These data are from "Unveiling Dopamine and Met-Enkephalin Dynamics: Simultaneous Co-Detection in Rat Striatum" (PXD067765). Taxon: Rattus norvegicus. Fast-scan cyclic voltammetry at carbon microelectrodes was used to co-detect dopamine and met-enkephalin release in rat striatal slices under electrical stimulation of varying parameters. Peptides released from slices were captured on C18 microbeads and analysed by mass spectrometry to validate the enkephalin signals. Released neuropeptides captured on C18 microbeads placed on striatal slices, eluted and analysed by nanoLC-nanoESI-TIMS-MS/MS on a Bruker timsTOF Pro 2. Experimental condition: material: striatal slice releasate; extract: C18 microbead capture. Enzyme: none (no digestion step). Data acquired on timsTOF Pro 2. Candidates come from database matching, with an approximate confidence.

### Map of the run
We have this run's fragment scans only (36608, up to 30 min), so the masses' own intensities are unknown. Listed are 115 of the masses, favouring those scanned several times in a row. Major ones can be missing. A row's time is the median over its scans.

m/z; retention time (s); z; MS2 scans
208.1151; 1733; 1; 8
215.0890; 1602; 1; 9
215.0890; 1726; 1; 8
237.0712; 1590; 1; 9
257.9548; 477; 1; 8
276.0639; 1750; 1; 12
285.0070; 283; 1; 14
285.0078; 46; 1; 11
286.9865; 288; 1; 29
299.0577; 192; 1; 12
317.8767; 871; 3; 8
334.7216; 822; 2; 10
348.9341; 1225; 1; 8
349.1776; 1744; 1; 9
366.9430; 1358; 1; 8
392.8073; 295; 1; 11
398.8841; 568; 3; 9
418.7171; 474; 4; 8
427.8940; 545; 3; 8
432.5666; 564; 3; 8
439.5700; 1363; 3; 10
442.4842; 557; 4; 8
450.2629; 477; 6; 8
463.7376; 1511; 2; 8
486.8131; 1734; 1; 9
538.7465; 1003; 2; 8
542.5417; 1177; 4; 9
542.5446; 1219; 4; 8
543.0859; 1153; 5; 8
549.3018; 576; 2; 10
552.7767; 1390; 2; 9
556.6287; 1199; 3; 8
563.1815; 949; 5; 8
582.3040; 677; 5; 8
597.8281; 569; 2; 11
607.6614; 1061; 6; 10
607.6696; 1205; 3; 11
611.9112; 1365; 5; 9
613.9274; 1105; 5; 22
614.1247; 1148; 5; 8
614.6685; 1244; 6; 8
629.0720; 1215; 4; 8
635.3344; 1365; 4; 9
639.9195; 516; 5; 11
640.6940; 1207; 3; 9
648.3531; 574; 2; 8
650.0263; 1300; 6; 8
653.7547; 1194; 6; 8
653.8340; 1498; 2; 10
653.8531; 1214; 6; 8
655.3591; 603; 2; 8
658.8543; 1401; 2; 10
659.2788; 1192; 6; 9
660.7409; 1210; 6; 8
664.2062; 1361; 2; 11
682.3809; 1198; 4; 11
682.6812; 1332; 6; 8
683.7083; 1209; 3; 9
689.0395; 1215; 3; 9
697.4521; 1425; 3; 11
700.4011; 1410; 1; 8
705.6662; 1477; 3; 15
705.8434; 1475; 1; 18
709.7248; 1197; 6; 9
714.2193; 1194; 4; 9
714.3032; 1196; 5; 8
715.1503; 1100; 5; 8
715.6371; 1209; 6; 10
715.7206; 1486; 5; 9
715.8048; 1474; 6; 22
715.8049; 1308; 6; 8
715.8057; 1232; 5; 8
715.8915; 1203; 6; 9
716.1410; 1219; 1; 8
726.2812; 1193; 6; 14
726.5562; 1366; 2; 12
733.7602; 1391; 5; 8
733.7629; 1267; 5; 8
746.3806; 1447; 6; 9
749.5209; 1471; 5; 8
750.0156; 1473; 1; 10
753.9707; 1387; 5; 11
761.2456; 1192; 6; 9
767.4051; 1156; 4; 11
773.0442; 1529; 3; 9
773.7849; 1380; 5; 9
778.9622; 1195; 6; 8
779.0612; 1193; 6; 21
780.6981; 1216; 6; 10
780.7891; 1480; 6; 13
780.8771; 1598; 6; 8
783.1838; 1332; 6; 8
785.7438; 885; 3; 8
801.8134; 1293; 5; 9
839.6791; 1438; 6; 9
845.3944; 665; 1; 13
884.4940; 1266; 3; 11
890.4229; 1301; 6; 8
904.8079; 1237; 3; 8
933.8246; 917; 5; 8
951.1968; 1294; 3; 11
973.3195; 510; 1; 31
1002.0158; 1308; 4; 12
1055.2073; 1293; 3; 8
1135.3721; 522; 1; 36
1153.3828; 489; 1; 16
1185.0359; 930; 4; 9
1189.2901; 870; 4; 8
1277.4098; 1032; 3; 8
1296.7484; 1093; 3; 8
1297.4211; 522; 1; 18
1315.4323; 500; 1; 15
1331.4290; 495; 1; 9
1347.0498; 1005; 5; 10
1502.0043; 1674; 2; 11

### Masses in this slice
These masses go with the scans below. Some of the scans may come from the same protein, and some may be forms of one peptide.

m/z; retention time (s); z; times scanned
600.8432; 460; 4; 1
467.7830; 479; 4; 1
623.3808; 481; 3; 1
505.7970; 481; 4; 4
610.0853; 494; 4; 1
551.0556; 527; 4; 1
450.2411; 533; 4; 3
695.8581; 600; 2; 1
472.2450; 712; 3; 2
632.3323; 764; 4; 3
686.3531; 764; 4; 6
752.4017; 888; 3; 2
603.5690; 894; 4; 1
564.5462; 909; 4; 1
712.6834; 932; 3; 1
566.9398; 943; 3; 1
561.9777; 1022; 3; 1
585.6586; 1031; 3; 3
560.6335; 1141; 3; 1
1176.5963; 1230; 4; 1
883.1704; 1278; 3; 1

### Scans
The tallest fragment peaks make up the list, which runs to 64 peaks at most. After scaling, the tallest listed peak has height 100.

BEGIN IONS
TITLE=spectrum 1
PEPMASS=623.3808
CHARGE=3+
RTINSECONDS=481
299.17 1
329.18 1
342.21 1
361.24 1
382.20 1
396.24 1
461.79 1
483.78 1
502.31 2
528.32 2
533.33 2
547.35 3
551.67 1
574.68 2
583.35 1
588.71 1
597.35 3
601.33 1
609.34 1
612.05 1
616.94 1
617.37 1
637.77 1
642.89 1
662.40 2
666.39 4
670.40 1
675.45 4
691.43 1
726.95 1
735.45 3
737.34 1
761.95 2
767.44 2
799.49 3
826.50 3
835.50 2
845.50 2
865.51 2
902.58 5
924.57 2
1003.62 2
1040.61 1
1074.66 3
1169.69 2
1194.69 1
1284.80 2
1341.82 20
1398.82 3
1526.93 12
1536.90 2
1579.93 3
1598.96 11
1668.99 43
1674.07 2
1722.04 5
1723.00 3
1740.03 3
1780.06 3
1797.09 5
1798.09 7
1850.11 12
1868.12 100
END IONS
Proposed sequence: AKAAGKGPLATGGIKKSGKK, very strong
Marked peaks: 329.18 int. TGGI | 342.21 b4 | 382.20 b5-NH3 | 483.78 b11 2+ | 502.31 y10 2+ | 533.33 y17 3+ | 547.35 y5 | 597.35 b14 2+ | 617.37 parent-H2O 3+ | 642.89 y13 2+ | 662.40 y14-H2O 2+ | 675.45 y6 | 726.95 y15-NH3 2+ | 735.45 y15 2+ | 799.49 y17 2+ | 826.50 y18-NH3 2+ | 865.51 b10 | 902.58 y9 | 1003.62 y10 | 1074.66 y11 | 1169.69 y12-H2O | 1284.80 y13 | 1341.82 y14 | 1526.93 y16 | 1536.90 b17 | 1579.93 y17-H2O | 1668.99 y18 | 1722.04 b19 | 1780.06 y19-NH3 | 1797.09 y19 | 1798.09 y19 M+1 | 1868.12 parent

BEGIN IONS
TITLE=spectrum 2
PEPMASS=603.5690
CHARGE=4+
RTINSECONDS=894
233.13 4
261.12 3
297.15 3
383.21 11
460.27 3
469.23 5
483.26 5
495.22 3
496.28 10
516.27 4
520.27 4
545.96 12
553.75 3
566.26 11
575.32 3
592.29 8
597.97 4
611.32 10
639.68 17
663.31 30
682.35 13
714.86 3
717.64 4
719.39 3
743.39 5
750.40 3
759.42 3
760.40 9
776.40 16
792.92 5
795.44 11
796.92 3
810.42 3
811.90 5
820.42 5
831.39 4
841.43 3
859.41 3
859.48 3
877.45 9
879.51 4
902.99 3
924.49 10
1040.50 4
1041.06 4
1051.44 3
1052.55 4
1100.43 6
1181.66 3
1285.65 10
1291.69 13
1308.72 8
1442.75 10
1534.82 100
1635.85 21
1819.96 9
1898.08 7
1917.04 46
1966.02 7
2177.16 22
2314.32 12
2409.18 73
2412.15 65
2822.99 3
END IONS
Proposed sequence: PHPYPALTPEQKKELADIAHR, very strong
Marked peaks: 233.13 int. PY-CO | 261.12 int. PY | 297.15 y5-H2O 2+ | 383.21 y3 | 495.22 b4 | 496.28 y4 | 545.96 y14 3+ | 592.29 b5 | 611.32 y5 | 639.68 y17 3+ | 663.31 b6 | 682.35 y6 | 719.39 y12 2+ | 759.42 y13-NH3 2+ | 776.40 b7 | 795.44 y7 | 859.41 b8-H2O | 877.45 b8 | 924.49 y8 | 1052.55 y9 | 1291.69 y11-NH3 | 1308.72 y11 | 1534.82 y13 | 1635.85 y14 | 1819.96 y16 | 1917.04 y17 | 2177.16 y19

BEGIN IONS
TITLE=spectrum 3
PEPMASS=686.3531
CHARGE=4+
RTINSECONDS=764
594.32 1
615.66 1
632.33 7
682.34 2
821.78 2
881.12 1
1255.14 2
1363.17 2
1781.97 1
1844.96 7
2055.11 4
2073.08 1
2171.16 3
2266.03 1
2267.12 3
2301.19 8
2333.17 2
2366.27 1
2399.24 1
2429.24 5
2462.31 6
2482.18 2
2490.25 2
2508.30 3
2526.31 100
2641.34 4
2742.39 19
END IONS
Proposed sequence: TDPQEVLDM(ox)RNKIREQNRQDIK, strong
Marked peaks: 615.66 y14 3+ | 632.33 y20 4+ | 682.34 int. PQEVLD | 881.12 y21 3+ | 1255.14 y20-NH3 2+ | 1844.96 y14 | 2055.11 y16-H2O | 2073.08 y16 | 2301.19 y18 | 2429.24 y19 | 2462.31 y20-CH4SO | 2508.30 y20-H2O | 2526.31 y20 | 2641.34 y21 | 2742.39 parent

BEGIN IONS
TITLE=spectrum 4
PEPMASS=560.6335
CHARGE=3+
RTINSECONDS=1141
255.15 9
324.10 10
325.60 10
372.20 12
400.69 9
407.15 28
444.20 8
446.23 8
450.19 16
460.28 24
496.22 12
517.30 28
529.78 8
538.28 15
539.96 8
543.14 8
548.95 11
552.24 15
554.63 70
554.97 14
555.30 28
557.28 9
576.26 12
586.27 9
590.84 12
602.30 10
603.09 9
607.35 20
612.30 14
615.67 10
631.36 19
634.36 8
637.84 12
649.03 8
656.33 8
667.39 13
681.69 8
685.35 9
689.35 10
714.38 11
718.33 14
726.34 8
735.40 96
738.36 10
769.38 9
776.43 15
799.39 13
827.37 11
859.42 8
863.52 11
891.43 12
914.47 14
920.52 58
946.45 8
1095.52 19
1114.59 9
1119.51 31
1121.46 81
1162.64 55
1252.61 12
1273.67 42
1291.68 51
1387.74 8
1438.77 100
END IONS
Proposed sequence: QLFEELGKGAFSVVR, very strong
Marked peaks: 372.20 b3-NH3 | 460.28 y4 | 517.30 y10 2+ | 554.63 parent-H2O 3+ | 554.97 parent-NH3 3+ | 602.30 b11-NH3 2+ | 607.35 y5 | 637.84 y12-NH3 2+ | 735.40 y7 | 776.43 y14 2+ | 799.39 b7-H2O | 863.52 y8 | 920.52 y9 | 1162.64 y11 | 1273.67 y12-H2O | 1291.68 y12 | 1438.77 y13

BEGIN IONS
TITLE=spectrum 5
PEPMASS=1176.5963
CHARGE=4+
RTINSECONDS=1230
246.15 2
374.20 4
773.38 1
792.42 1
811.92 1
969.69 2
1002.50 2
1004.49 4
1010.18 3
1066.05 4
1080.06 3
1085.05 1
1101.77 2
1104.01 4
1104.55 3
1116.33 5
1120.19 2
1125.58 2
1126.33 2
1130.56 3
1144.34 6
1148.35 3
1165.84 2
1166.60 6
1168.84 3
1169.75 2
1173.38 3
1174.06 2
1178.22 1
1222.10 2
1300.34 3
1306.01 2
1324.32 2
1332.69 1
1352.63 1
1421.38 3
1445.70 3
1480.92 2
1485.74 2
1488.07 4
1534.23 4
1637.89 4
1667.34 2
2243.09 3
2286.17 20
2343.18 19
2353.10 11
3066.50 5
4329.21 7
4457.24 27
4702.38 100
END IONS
Proposed sequence: unknown

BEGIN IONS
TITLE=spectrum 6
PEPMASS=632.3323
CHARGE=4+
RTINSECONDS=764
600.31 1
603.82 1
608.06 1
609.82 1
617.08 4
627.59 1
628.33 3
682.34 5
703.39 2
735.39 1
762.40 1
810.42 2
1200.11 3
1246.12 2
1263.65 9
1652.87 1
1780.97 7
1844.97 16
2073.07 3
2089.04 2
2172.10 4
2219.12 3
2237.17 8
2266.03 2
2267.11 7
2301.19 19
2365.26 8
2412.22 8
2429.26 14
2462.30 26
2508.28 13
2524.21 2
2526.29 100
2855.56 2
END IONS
Against scan 3, the neutral mass is about 216.08 Da lighter. Shared peaks include that scan's y14, y16, y18 and y19.
Proposed sequence: PQEVLDM(ox)RNKIREQNRQDIK, strong
Marked peaks: 608.06 y19 4+ | 682.34 b6 | 810.42 y19 3+ | 1263.65 parent 2+ | 1780.97 y14-CH4SO | 1844.97 y14 | 2073.07 y16 | 2237.17 y18-CH4SO | 2267.11 b18 | 2301.19 y18 | 2365.26 y19-CH4SO | 2412.22 y19-NH3 | 2429.26 y19 | 2526.29 parent

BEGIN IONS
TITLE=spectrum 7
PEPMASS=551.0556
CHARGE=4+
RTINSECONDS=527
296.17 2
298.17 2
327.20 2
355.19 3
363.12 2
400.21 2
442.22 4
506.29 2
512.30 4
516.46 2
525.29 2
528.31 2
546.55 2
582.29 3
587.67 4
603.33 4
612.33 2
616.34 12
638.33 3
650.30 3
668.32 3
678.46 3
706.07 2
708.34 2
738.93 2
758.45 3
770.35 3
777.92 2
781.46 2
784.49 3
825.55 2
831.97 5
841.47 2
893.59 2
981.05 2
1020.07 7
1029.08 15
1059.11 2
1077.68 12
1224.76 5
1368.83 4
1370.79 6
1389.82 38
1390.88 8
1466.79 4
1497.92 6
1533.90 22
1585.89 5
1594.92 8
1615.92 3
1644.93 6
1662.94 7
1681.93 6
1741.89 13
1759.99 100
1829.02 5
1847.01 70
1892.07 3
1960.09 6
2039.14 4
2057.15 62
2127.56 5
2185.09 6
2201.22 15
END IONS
Proposed sequence: SGPLSPEGSPSKSPSKKKKKF, very strong
Marked peaks: 298.17 int. PLS | 327.20 a4 | 355.19 b4 | 400.21 int. SPSK | 442.22 b5 | 546.55 parent-H2O 4+ | 616.34 y17 3+ | 650.30 b7-H2O | 668.32 b7 | 678.46 y5 | 738.93 y13 2+ | 758.45 y14-H2O 2+ | 831.97 y15 2+ | 893.59 y7 | 1020.07 y19-H2O 2+ | 1029.08 y19 2+ | 1077.68 y9 | 1389.82 y12 | 1533.90 y14 | 1644.93 y15-H2O | 1662.94 y15 | 1759.99 y16 | 1829.02 y17-H2O | 1847.01 y17 | 1960.09 y18 | 2039.14 y19-H2O | 2057.15 y19 | 2201.22 parent

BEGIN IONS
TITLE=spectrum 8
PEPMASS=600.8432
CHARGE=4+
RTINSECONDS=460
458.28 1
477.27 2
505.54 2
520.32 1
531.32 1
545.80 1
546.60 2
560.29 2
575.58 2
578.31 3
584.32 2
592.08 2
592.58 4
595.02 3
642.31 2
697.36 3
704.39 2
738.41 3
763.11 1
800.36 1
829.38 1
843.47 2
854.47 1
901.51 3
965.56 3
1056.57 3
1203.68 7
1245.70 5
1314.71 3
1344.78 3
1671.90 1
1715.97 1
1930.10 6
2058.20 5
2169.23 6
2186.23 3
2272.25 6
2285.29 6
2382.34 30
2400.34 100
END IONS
Proposed sequence: NVEKKSGGAGKVTKSAQKAQKAGK, strong
Marked peaks: 531.32 y5 | 578.31 b12 2+ | 901.51 y19 2+ | 965.56 y20 2+ | 1056.57 b11 | 1245.70 y12 | 1344.78 y13 | 1930.10 y20 | 2058.20 y21 | 2169.23 y22-H2O | 2400.34 parent

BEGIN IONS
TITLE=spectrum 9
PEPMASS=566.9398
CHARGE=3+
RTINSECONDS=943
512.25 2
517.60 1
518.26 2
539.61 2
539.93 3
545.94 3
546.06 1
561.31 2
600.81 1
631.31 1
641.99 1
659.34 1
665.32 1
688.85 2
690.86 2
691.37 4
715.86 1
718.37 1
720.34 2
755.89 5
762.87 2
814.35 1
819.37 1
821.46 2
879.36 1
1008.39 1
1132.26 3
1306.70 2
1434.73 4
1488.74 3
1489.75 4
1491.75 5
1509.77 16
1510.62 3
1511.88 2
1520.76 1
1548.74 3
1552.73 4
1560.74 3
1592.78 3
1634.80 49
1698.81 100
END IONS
Proposed sequence: (ac)-M(ox)EFRQEEFRKLAG, strong
Marked peaks: 690.86 y11 2+ | 720.34 b10 2+ | 879.36 b6 | 1008.39 b7 | 1488.74 b11-CH4SO | 1489.75 b11-CH4SO M+1 | 1491.75 y12-H2O | 1509.77 y12 | 1552.73 b11 | 1698.81 parent

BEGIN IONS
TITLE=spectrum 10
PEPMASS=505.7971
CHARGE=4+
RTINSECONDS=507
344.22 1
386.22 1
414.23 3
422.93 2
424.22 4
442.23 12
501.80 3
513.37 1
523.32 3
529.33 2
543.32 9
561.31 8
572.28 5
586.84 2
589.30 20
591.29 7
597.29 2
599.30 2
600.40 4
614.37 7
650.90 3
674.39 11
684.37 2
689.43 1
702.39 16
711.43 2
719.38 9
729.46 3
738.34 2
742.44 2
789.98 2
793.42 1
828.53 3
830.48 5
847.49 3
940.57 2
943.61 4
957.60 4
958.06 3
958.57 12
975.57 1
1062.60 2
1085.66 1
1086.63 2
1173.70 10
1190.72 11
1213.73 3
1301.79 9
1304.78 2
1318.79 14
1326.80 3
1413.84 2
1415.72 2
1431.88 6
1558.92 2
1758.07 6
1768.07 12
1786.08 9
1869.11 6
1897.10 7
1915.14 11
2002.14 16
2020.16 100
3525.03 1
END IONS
Proposed sequence: RTPSFLKKSKKKEKVES, very strong
Marked peaks: 344.22 int. KKS | 414.23 a4 | 424.22 b4-H2O | 442.23 b4 | 523.32 b9 2+ | 561.31 a5 | 572.28 b5-NH3 | 586.84 y10-H2O 2+ | 589.30 b5 | 591.29 y5 | 650.90 y11-H2O 2+ | 674.39 a6 | 684.37 b6-H2O | 702.39 b6 | 719.38 y6 | 789.98 y13 2+ | 830.48 b7 | 847.49 y7 | 940.57 b8-H2O | 958.06 b16 2+ | 958.57 b8 | 975.57 y8 | 1062.60 y9 | 1173.70 b10 | 1190.72 y10 | 1301.79 b11 | 1318.79 y11 | 1413.84 y12-H2O | 1431.88 y12 | 1558.92 b13 | 1768.07 b15-H2O | 1786.08 b15 | 1897.10 b16-H2O | 1915.14 b16 | 2020.16 parent

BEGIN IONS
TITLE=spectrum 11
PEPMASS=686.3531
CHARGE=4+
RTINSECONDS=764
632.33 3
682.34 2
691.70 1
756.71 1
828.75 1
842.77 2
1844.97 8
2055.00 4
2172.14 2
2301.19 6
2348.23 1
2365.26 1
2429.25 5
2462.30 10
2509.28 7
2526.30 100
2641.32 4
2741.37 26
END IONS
The same precursor as scan 3 and at about the same time. The peaks in common include that scan's y14, y18, y19, y20, y20 4+ and y21.
Proposed sequence: TDPQEVLDM(ox)RNKIREQNRQDIK, strong
Marked peaks: 632.33 y20 4+ | 682.34 int. PQEVLD | 691.70 y16 3+ | 842.77 y20 3+ | 1844.97 y14 | 2172.14 y17 | 2301.19 y18 | 2365.26 y19-CH4SO | 2429.25 y19 | 2462.30 y20-CH4SO | 2509.28 y20-NH3 | 2526.30 y20 | 2641.32 y21

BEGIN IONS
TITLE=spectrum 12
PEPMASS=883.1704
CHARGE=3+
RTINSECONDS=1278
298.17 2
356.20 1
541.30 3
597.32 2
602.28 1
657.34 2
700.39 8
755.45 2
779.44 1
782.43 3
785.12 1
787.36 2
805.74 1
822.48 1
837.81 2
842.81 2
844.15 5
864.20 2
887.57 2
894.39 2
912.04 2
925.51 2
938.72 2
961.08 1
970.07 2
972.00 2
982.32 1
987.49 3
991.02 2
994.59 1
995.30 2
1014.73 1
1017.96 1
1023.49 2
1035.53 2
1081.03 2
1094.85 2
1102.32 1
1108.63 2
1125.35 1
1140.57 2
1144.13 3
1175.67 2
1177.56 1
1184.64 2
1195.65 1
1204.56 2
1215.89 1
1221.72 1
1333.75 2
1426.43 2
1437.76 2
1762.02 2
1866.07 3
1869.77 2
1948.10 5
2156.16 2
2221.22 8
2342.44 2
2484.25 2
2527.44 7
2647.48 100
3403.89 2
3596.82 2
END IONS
Proposed sequence: (ac)-AALKDQLIVNLLKEEQVPQNKIT, strong
Marked peaks: 298.17 b3 | 541.30 b5 | 657.34 y11 2+ | 700.39 y6 | 782.43 b7 | 994.59 b9 | 1108.63 b10 | 1144.13 b20 2+ | 1175.67 y20 2+ | 1221.72 b11 | 1866.07 y16 | 1948.10 b17 | 2156.16 b19-NH3 | 2647.48 parent

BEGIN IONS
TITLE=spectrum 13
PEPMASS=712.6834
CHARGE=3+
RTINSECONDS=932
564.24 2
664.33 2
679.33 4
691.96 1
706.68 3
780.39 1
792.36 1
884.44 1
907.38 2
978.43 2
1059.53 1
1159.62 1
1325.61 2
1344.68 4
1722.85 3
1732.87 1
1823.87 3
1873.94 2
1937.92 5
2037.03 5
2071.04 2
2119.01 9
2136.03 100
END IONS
Proposed sequence: TPNTYLRVNVADEVQRNM(ox), very strong
Marked peaks: 564.24 y4 | 664.33 b12-NH3 2+ | 706.68 parent-H2O 3+ | 780.39 y13 2+ | 792.36 y6 | 907.38 y7 | 978.43 y8 | 1059.53 b9 | 1344.68 b12 | 1722.85 y14 | 1823.87 y15 | 1873.94 y16-CH4SO | 1937.92 y16 | 2136.03 parent

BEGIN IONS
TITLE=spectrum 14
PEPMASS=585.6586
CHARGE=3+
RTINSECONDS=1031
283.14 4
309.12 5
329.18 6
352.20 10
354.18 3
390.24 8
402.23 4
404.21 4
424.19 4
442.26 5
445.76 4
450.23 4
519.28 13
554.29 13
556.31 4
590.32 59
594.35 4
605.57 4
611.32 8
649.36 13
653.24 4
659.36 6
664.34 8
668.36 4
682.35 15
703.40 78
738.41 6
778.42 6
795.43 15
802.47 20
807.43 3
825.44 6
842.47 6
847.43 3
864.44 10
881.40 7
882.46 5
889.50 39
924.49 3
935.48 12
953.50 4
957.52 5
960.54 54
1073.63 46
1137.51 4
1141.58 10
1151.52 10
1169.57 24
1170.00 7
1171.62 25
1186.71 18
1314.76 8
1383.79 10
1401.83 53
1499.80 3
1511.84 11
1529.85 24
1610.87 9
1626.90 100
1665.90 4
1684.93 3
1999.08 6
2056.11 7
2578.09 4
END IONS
Proposed sequence: AGPQSQLLASVIAEKSR, very strong
Marked peaks: 283.14 int. GPQ | 329.18 int. SQL | 352.20 y6 2+ | 354.18 b4 | 390.24 y3 | 442.26 int. SQLL | 519.28 y4 | 554.29 int. PQSQL | 590.32 y5 | 649.36 y12-NH3 2+ | 664.34 b7-H2O | 682.35 b7 | 703.40 y6 | 738.41 b15-H2O 2+ | 778.42 b8-NH3 | 795.43 b8 | 802.47 y7 | 842.47 y16 2+ | 889.50 y8 | 935.48 b10-H2O | 953.50 b10 | 960.54 y9 | 1073.63 y10 | 1186.71 y11 | 1314.76 y12 | 1383.79 y13-H2O | 1511.84 y14-H2O | 1529.85 y14 | 1626.90 y15 | 1665.90 y16-H2O

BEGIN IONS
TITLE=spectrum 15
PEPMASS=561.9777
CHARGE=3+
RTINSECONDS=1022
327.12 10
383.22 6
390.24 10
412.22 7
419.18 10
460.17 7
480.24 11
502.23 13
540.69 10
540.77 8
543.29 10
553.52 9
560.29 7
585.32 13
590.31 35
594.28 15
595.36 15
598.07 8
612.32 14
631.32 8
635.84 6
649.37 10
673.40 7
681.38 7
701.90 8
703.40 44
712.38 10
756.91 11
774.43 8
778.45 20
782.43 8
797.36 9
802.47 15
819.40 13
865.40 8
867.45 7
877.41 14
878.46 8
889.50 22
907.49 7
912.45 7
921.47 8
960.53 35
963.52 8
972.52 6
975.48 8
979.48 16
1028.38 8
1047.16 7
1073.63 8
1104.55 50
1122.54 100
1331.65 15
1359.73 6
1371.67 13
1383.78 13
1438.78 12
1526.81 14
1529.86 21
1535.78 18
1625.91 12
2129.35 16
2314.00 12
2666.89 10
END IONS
Relative to scan 14, this peptide measures about 71.04 Da lighter. The peaks in common include scan 14's y3, y5, y6, y7, y8, y9, y10 and y14.
Proposed sequence: GPQSQLLASVIAEKSR, very strong
Marked peaks: 390.24 y3 | 585.32 y11-NH3 2+ | 590.31 y5 | 594.28 b6-NH3 | 649.37 y12-NH3 2+ | 703.40 y6 | 756.91 y14-NH3 2+ | 802.47 y7 | 889.50 y8 | 960.53 y9 | 963.52 b10-H2O | 1073.63 y10 | 1383.78 y13-H2O | 1529.86 y14

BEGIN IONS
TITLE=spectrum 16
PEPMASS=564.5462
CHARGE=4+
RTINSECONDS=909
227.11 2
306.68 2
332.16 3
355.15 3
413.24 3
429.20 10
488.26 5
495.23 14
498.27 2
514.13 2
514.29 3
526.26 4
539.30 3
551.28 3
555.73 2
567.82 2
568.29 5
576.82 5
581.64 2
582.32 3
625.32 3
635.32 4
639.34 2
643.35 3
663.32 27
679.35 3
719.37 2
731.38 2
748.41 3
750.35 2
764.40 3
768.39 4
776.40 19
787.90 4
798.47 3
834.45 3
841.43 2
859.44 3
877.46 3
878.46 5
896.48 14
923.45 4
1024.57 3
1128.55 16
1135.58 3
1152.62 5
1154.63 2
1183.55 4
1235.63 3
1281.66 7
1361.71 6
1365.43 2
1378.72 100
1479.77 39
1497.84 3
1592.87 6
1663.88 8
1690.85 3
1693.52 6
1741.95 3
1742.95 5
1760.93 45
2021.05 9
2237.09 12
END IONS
Against scan 2, this peptide measures about 156.09 Da lighter. The peaks in common include scan 2's b4, b6, b7 and b8. Shifted by that mass: that scan's y3 to 227.11 (y2 here), y6 to 526.26 (y5 here), y7 to 639.34 (y6 here), y8 to 768.39 (y7 here), y11 to 1152.62 (y10 here).
Proposed sequence: PHPYPALTPEQKKELADIAH, very strong
Marked peaks: 227.11 y2 | 332.16 b3 | 429.20 int. PYPA | 495.23 b4 | 514.29 int. EQKK | 526.26 y5 | 567.82 y10-H2O 2+ | 568.29 y10-NH3 2+ | 576.82 y10 2+ | 635.32 a6 | 639.34 y6 | 663.32 b6 | 731.38 y13-H2O 2+ | 748.41 a7 | 750.35 y7-H2O | 768.39 y7 | 776.40 b7 | 859.44 b8-H2O | 877.46 b8 | 878.46 y8-H2O | 896.48 y8 | 1024.57 y9 | 1135.58 y10-NH3 | 1152.62 y10 | 1281.66 y11 | 1361.71 y12-NH3 | 1378.72 y12 | 1479.77 y13 | 1592.87 y14 | 1663.88 y15 | 1742.95 y16-H2O | 1760.93 y16 | 2021.05 y18

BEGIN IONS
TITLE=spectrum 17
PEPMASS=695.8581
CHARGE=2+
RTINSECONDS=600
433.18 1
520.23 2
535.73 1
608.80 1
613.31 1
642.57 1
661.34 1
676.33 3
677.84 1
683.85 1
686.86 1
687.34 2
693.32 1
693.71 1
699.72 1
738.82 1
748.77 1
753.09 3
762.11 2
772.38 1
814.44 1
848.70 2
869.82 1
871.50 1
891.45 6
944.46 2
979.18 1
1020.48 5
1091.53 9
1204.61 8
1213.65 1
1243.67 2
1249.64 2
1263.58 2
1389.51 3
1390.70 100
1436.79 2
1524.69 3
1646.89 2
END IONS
Proposed sequence: SVIAEKSRSPSTE, very strong
Marked peaks: 433.18 y4 | 520.23 y5 | 613.31 b12-H2O 2+ | 676.33 y6 | 686.86 parent-H2O 2+ | 687.34 parent-NH3 2+ | 871.50 b8 | 891.45 y8 | 1020.48 y9 | 1091.53 y10 | 1204.61 y11 | 1243.67 b12 | 1390.70 parent

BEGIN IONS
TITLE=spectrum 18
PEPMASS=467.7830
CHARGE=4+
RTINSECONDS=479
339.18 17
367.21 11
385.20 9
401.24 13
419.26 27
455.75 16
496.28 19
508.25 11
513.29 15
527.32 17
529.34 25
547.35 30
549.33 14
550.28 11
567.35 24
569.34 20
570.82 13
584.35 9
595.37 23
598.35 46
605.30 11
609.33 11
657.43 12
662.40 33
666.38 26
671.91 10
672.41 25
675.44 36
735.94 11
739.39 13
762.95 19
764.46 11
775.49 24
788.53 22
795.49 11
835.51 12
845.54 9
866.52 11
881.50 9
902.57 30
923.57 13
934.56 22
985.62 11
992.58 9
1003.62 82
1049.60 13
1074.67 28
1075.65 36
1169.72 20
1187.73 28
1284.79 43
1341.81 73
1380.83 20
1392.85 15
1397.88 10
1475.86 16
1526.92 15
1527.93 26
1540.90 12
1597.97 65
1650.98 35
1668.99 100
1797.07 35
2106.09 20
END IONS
Same neutral mass as scan 1, in a different charge state and at about the same time. Shared peaks include scan 1's y9, y10, y11, y13, y14, y16, y18 and y19.
Proposed sequence: AKAAGKGPLATGGIKKSGKK, very strong
Marked peaks: 401.24 y4-H2O | 419.26 y4 | 527.32 b6 | 529.34 y5-H2O | 547.35 y5 | 584.35 b7 | 657.43 y6-H2O | 662.40 y14-H2O 2+ | 675.44 y6 | 788.53 y7 | 845.54 y8 | 902.57 y9 | 934.56 parent 2+ | 985.62 y10-H2O | 1003.62 y10 | 1074.67 y11 | 1169.72 y12-H2O | 1187.73 y12 | 1284.79 y13 | 1341.81 y14 | 1526.92 y16 | 1527.93 y16 M+1 | 1597.97 y17 | 1650.98 y18-H2O | 1668.99 y18 | 1797.07 y19

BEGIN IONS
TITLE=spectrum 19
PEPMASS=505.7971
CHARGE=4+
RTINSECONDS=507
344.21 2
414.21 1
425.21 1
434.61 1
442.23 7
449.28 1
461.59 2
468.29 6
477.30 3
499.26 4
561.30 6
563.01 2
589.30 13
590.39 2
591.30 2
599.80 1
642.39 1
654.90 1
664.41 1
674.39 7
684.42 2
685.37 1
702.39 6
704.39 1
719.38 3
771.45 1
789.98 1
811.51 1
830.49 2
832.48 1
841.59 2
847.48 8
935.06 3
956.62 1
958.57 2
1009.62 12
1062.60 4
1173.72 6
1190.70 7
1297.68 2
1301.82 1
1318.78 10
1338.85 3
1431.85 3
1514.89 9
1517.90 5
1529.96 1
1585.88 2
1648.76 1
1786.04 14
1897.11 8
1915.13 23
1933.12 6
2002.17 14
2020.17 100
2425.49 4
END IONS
The same precursor as scan 10 and at about the same time. Shared peaks include scan 10's y5, y6, y7, y9, y10, y11, y12 and y13 2+.
Proposed sequence: RTPSFLKKSKKKEKVES, very strong
Marked peaks: 425.21 b4-NH3 | 434.61 b11 3+ | 442.23 b4 | 477.30 b12 3+ | 561.30 a5 | 563.01 b14 3+ | 589.30 b5 | 591.30 y5 | 642.39 b11-H2O 2+ | 674.39 a6 | 685.37 b6-NH3 | 702.39 b6 | 719.38 y6 | 771.45 b13-NH3 2+ | 789.98 y13 2+ | 830.49 b7 | 847.48 y7 | 958.57 b8 | 1062.60 y9 | 1173.72 b10 | 1190.70 y10 | 1301.82 b11 | 1318.78 y11 | 1431.85 y12 | 1786.04 b15 | 1897.11 b16-H2O | 1915.13 b16 | 2020.17 parent

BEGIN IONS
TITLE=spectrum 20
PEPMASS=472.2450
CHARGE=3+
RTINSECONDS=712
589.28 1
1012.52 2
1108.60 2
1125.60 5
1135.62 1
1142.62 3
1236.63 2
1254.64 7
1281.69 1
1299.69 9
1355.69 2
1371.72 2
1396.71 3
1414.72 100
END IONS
Proposed sequence: (ac)-TELRQRAVRED, moderate
Marked peaks: 589.28 y5 | 1012.52 y8-NH3 | 1125.60 y9-NH3 | 1135.62 b9-NH3 | 1142.62 y9 | 1254.64 y10-NH3 | 1281.69 b10 | 1414.72 parent

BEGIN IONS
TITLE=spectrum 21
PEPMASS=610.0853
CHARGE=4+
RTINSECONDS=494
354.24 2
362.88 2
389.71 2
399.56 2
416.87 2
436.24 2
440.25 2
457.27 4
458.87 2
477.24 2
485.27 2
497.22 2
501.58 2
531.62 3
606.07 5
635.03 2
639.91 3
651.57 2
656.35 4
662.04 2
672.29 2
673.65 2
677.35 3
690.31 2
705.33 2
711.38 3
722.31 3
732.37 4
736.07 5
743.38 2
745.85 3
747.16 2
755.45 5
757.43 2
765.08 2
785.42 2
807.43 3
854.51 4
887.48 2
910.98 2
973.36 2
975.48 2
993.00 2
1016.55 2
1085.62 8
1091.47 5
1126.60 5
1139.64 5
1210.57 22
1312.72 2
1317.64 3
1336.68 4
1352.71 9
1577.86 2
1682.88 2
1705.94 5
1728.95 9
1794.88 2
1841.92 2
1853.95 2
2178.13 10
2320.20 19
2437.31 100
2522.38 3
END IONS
Proposed sequence: KLQKKEDQQPEPKKSTSPKNV, strong
Marked peaks: 354.24 int. PKK | 440.25 y4-NH3 | 457.27 y4 | 656.35 y12 2+ | 711.38 y13-H2O 2+ | 732.37 y7 | 736.07 b19 3+ | 755.45 b6 | 1085.62 y10 | 1126.60 b9 | 1352.71 b11 | 1577.86 b13 | 1682.88 y15 | 1705.94 b14 | 1794.88 y16-NH3 | 2178.13 y19-H2O | 2320.20 b20 | 2437.31 parent

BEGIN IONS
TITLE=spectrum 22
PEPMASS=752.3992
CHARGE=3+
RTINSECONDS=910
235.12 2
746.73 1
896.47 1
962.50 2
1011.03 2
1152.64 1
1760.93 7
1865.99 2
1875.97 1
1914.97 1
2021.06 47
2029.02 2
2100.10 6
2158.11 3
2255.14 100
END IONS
The same neutral mass as scan 16, at another charge and at about the same time. Shared peaks include that scan's y8, y10, y16 and y18.
Proposed sequence: PHPYPALTPEQKKELADIAH, strong
Marked peaks: 235.12 b2 | 746.73 parent-NH3 3+ | 896.47 y8 | 962.50 y17 2+ | 1011.03 y18 2+ | 1152.64 y10 | 1760.93 y16 | 2021.06 y18 | 2029.02 b18 | 2100.10 b19 | 2158.11 y19 | 2255.14 parent

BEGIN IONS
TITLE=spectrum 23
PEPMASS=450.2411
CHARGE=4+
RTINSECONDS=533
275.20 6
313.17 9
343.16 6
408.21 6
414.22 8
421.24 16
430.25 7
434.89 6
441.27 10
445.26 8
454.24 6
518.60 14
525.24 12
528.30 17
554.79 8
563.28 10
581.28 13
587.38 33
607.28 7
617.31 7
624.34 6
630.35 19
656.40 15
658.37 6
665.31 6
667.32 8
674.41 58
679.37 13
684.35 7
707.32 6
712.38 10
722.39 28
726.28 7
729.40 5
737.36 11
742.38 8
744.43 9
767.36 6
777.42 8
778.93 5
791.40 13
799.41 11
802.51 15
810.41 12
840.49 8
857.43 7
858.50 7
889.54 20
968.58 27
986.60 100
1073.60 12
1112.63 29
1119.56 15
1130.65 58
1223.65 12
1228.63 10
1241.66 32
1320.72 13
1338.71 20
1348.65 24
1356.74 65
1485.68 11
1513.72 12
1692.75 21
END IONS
Compared with scan 7, this peptide measures about 403.26 Da lighter. Moved by the same mass, divided by the ion's charge: that scan's y5 to 275.20 (y2 here), y9 to 674.41 (y6 here), y14 to 1130.65 (y11 here), y15 2+ to 630.35 (y12 2+ here), y16 to 1356.74 (y13 here).
Proposed sequence: SGPLSPEGSPSKSPSKKK, very strong
Marked peaks: 275.20 y2 | 528.30 y10-H2O 2+ | 581.28 int. PLSPEG | 587.38 y5 | 630.35 y12 2+ | 656.40 y6-H2O | 674.41 y6 | 707.32 b8-H2O | 722.39 y14 2+ | 778.93 y15 2+ | 802.51 y7 | 889.54 y8 | 968.58 y9-H2O | 986.60 y9 | 1112.63 y11-H2O | 1130.65 y11 | 1356.74 y13

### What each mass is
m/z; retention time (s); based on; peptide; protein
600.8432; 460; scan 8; NVEKKSGGAGKVTKSAQKAQKAGK; Eef1a2
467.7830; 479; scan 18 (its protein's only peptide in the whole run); AKAAGKGPLATGGIKKSGKK; Tma7 (rests on one peptide)
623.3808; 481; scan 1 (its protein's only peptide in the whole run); AKAAGKGPLATGGIKKSGKK; Tma7 (rests on one peptide)
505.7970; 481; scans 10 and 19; RTPSFLKKSKKKEKVES; Add2
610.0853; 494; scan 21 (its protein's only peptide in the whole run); KLQKKEDQQPEPKKSTSPKNV; Smap1 (rests on one peptide)
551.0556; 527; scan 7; SGPLSPEGSPSKSPSKKKKKF; Add2
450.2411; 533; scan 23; SGPLSPEGSPSKSPSKKK; Add2
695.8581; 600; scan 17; SVIAEKSRSPSTE; Add2
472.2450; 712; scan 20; (ac)-TELRQRAVRED (uncertain); Cds2, if the peptide is right
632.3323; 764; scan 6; PQEVLDM(ox)RNKIREQNRQDIK; Add2
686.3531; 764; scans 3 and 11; TDPQEVLDM(ox)RNKIREQNRQDIK; Add2
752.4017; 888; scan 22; PHPYPALTPEQKKELADIAH; Aldoa
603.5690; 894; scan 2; PHPYPALTPEQKKELADIAHR; Aldoa
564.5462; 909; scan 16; PHPYPALTPEQKKELADIAH; Aldoa
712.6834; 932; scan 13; TPNTYLRVNVADEVQRNM(ox); Add2
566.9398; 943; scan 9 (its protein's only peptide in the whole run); (ac)-M(ox)EFRQEEFRKLAG; Slc17a7 (rests on one peptide)
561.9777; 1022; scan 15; GPQSQLLASVIAEKSR; Add2
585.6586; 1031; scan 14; AGPQSQLLASVIAEKSR; Add2
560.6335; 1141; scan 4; QLFEELGKGAFSVVR; Camk2a (or a close relative)
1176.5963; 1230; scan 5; unlabelled; -
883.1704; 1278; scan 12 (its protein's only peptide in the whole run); (ac)-AALKDQLIVNLLKEEQVPQNKIT; Ldha (rests on one peptide)

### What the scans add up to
- Scans 2, 16 and 22: 2 peptides of Fructose-bisphosphate aldolase A (Aldoa, P05065). These scans cover residues 2-22 of its 364 residues.
- Scans 3, 6, 7, 10, 11, 13, 14, 15, 17, 19 and 23: 9 peptides of Beta-adducin (Add2, Q05764). These scans cover residues 436-453, 490-511, 513-534 and 688-725 of its 725 residues.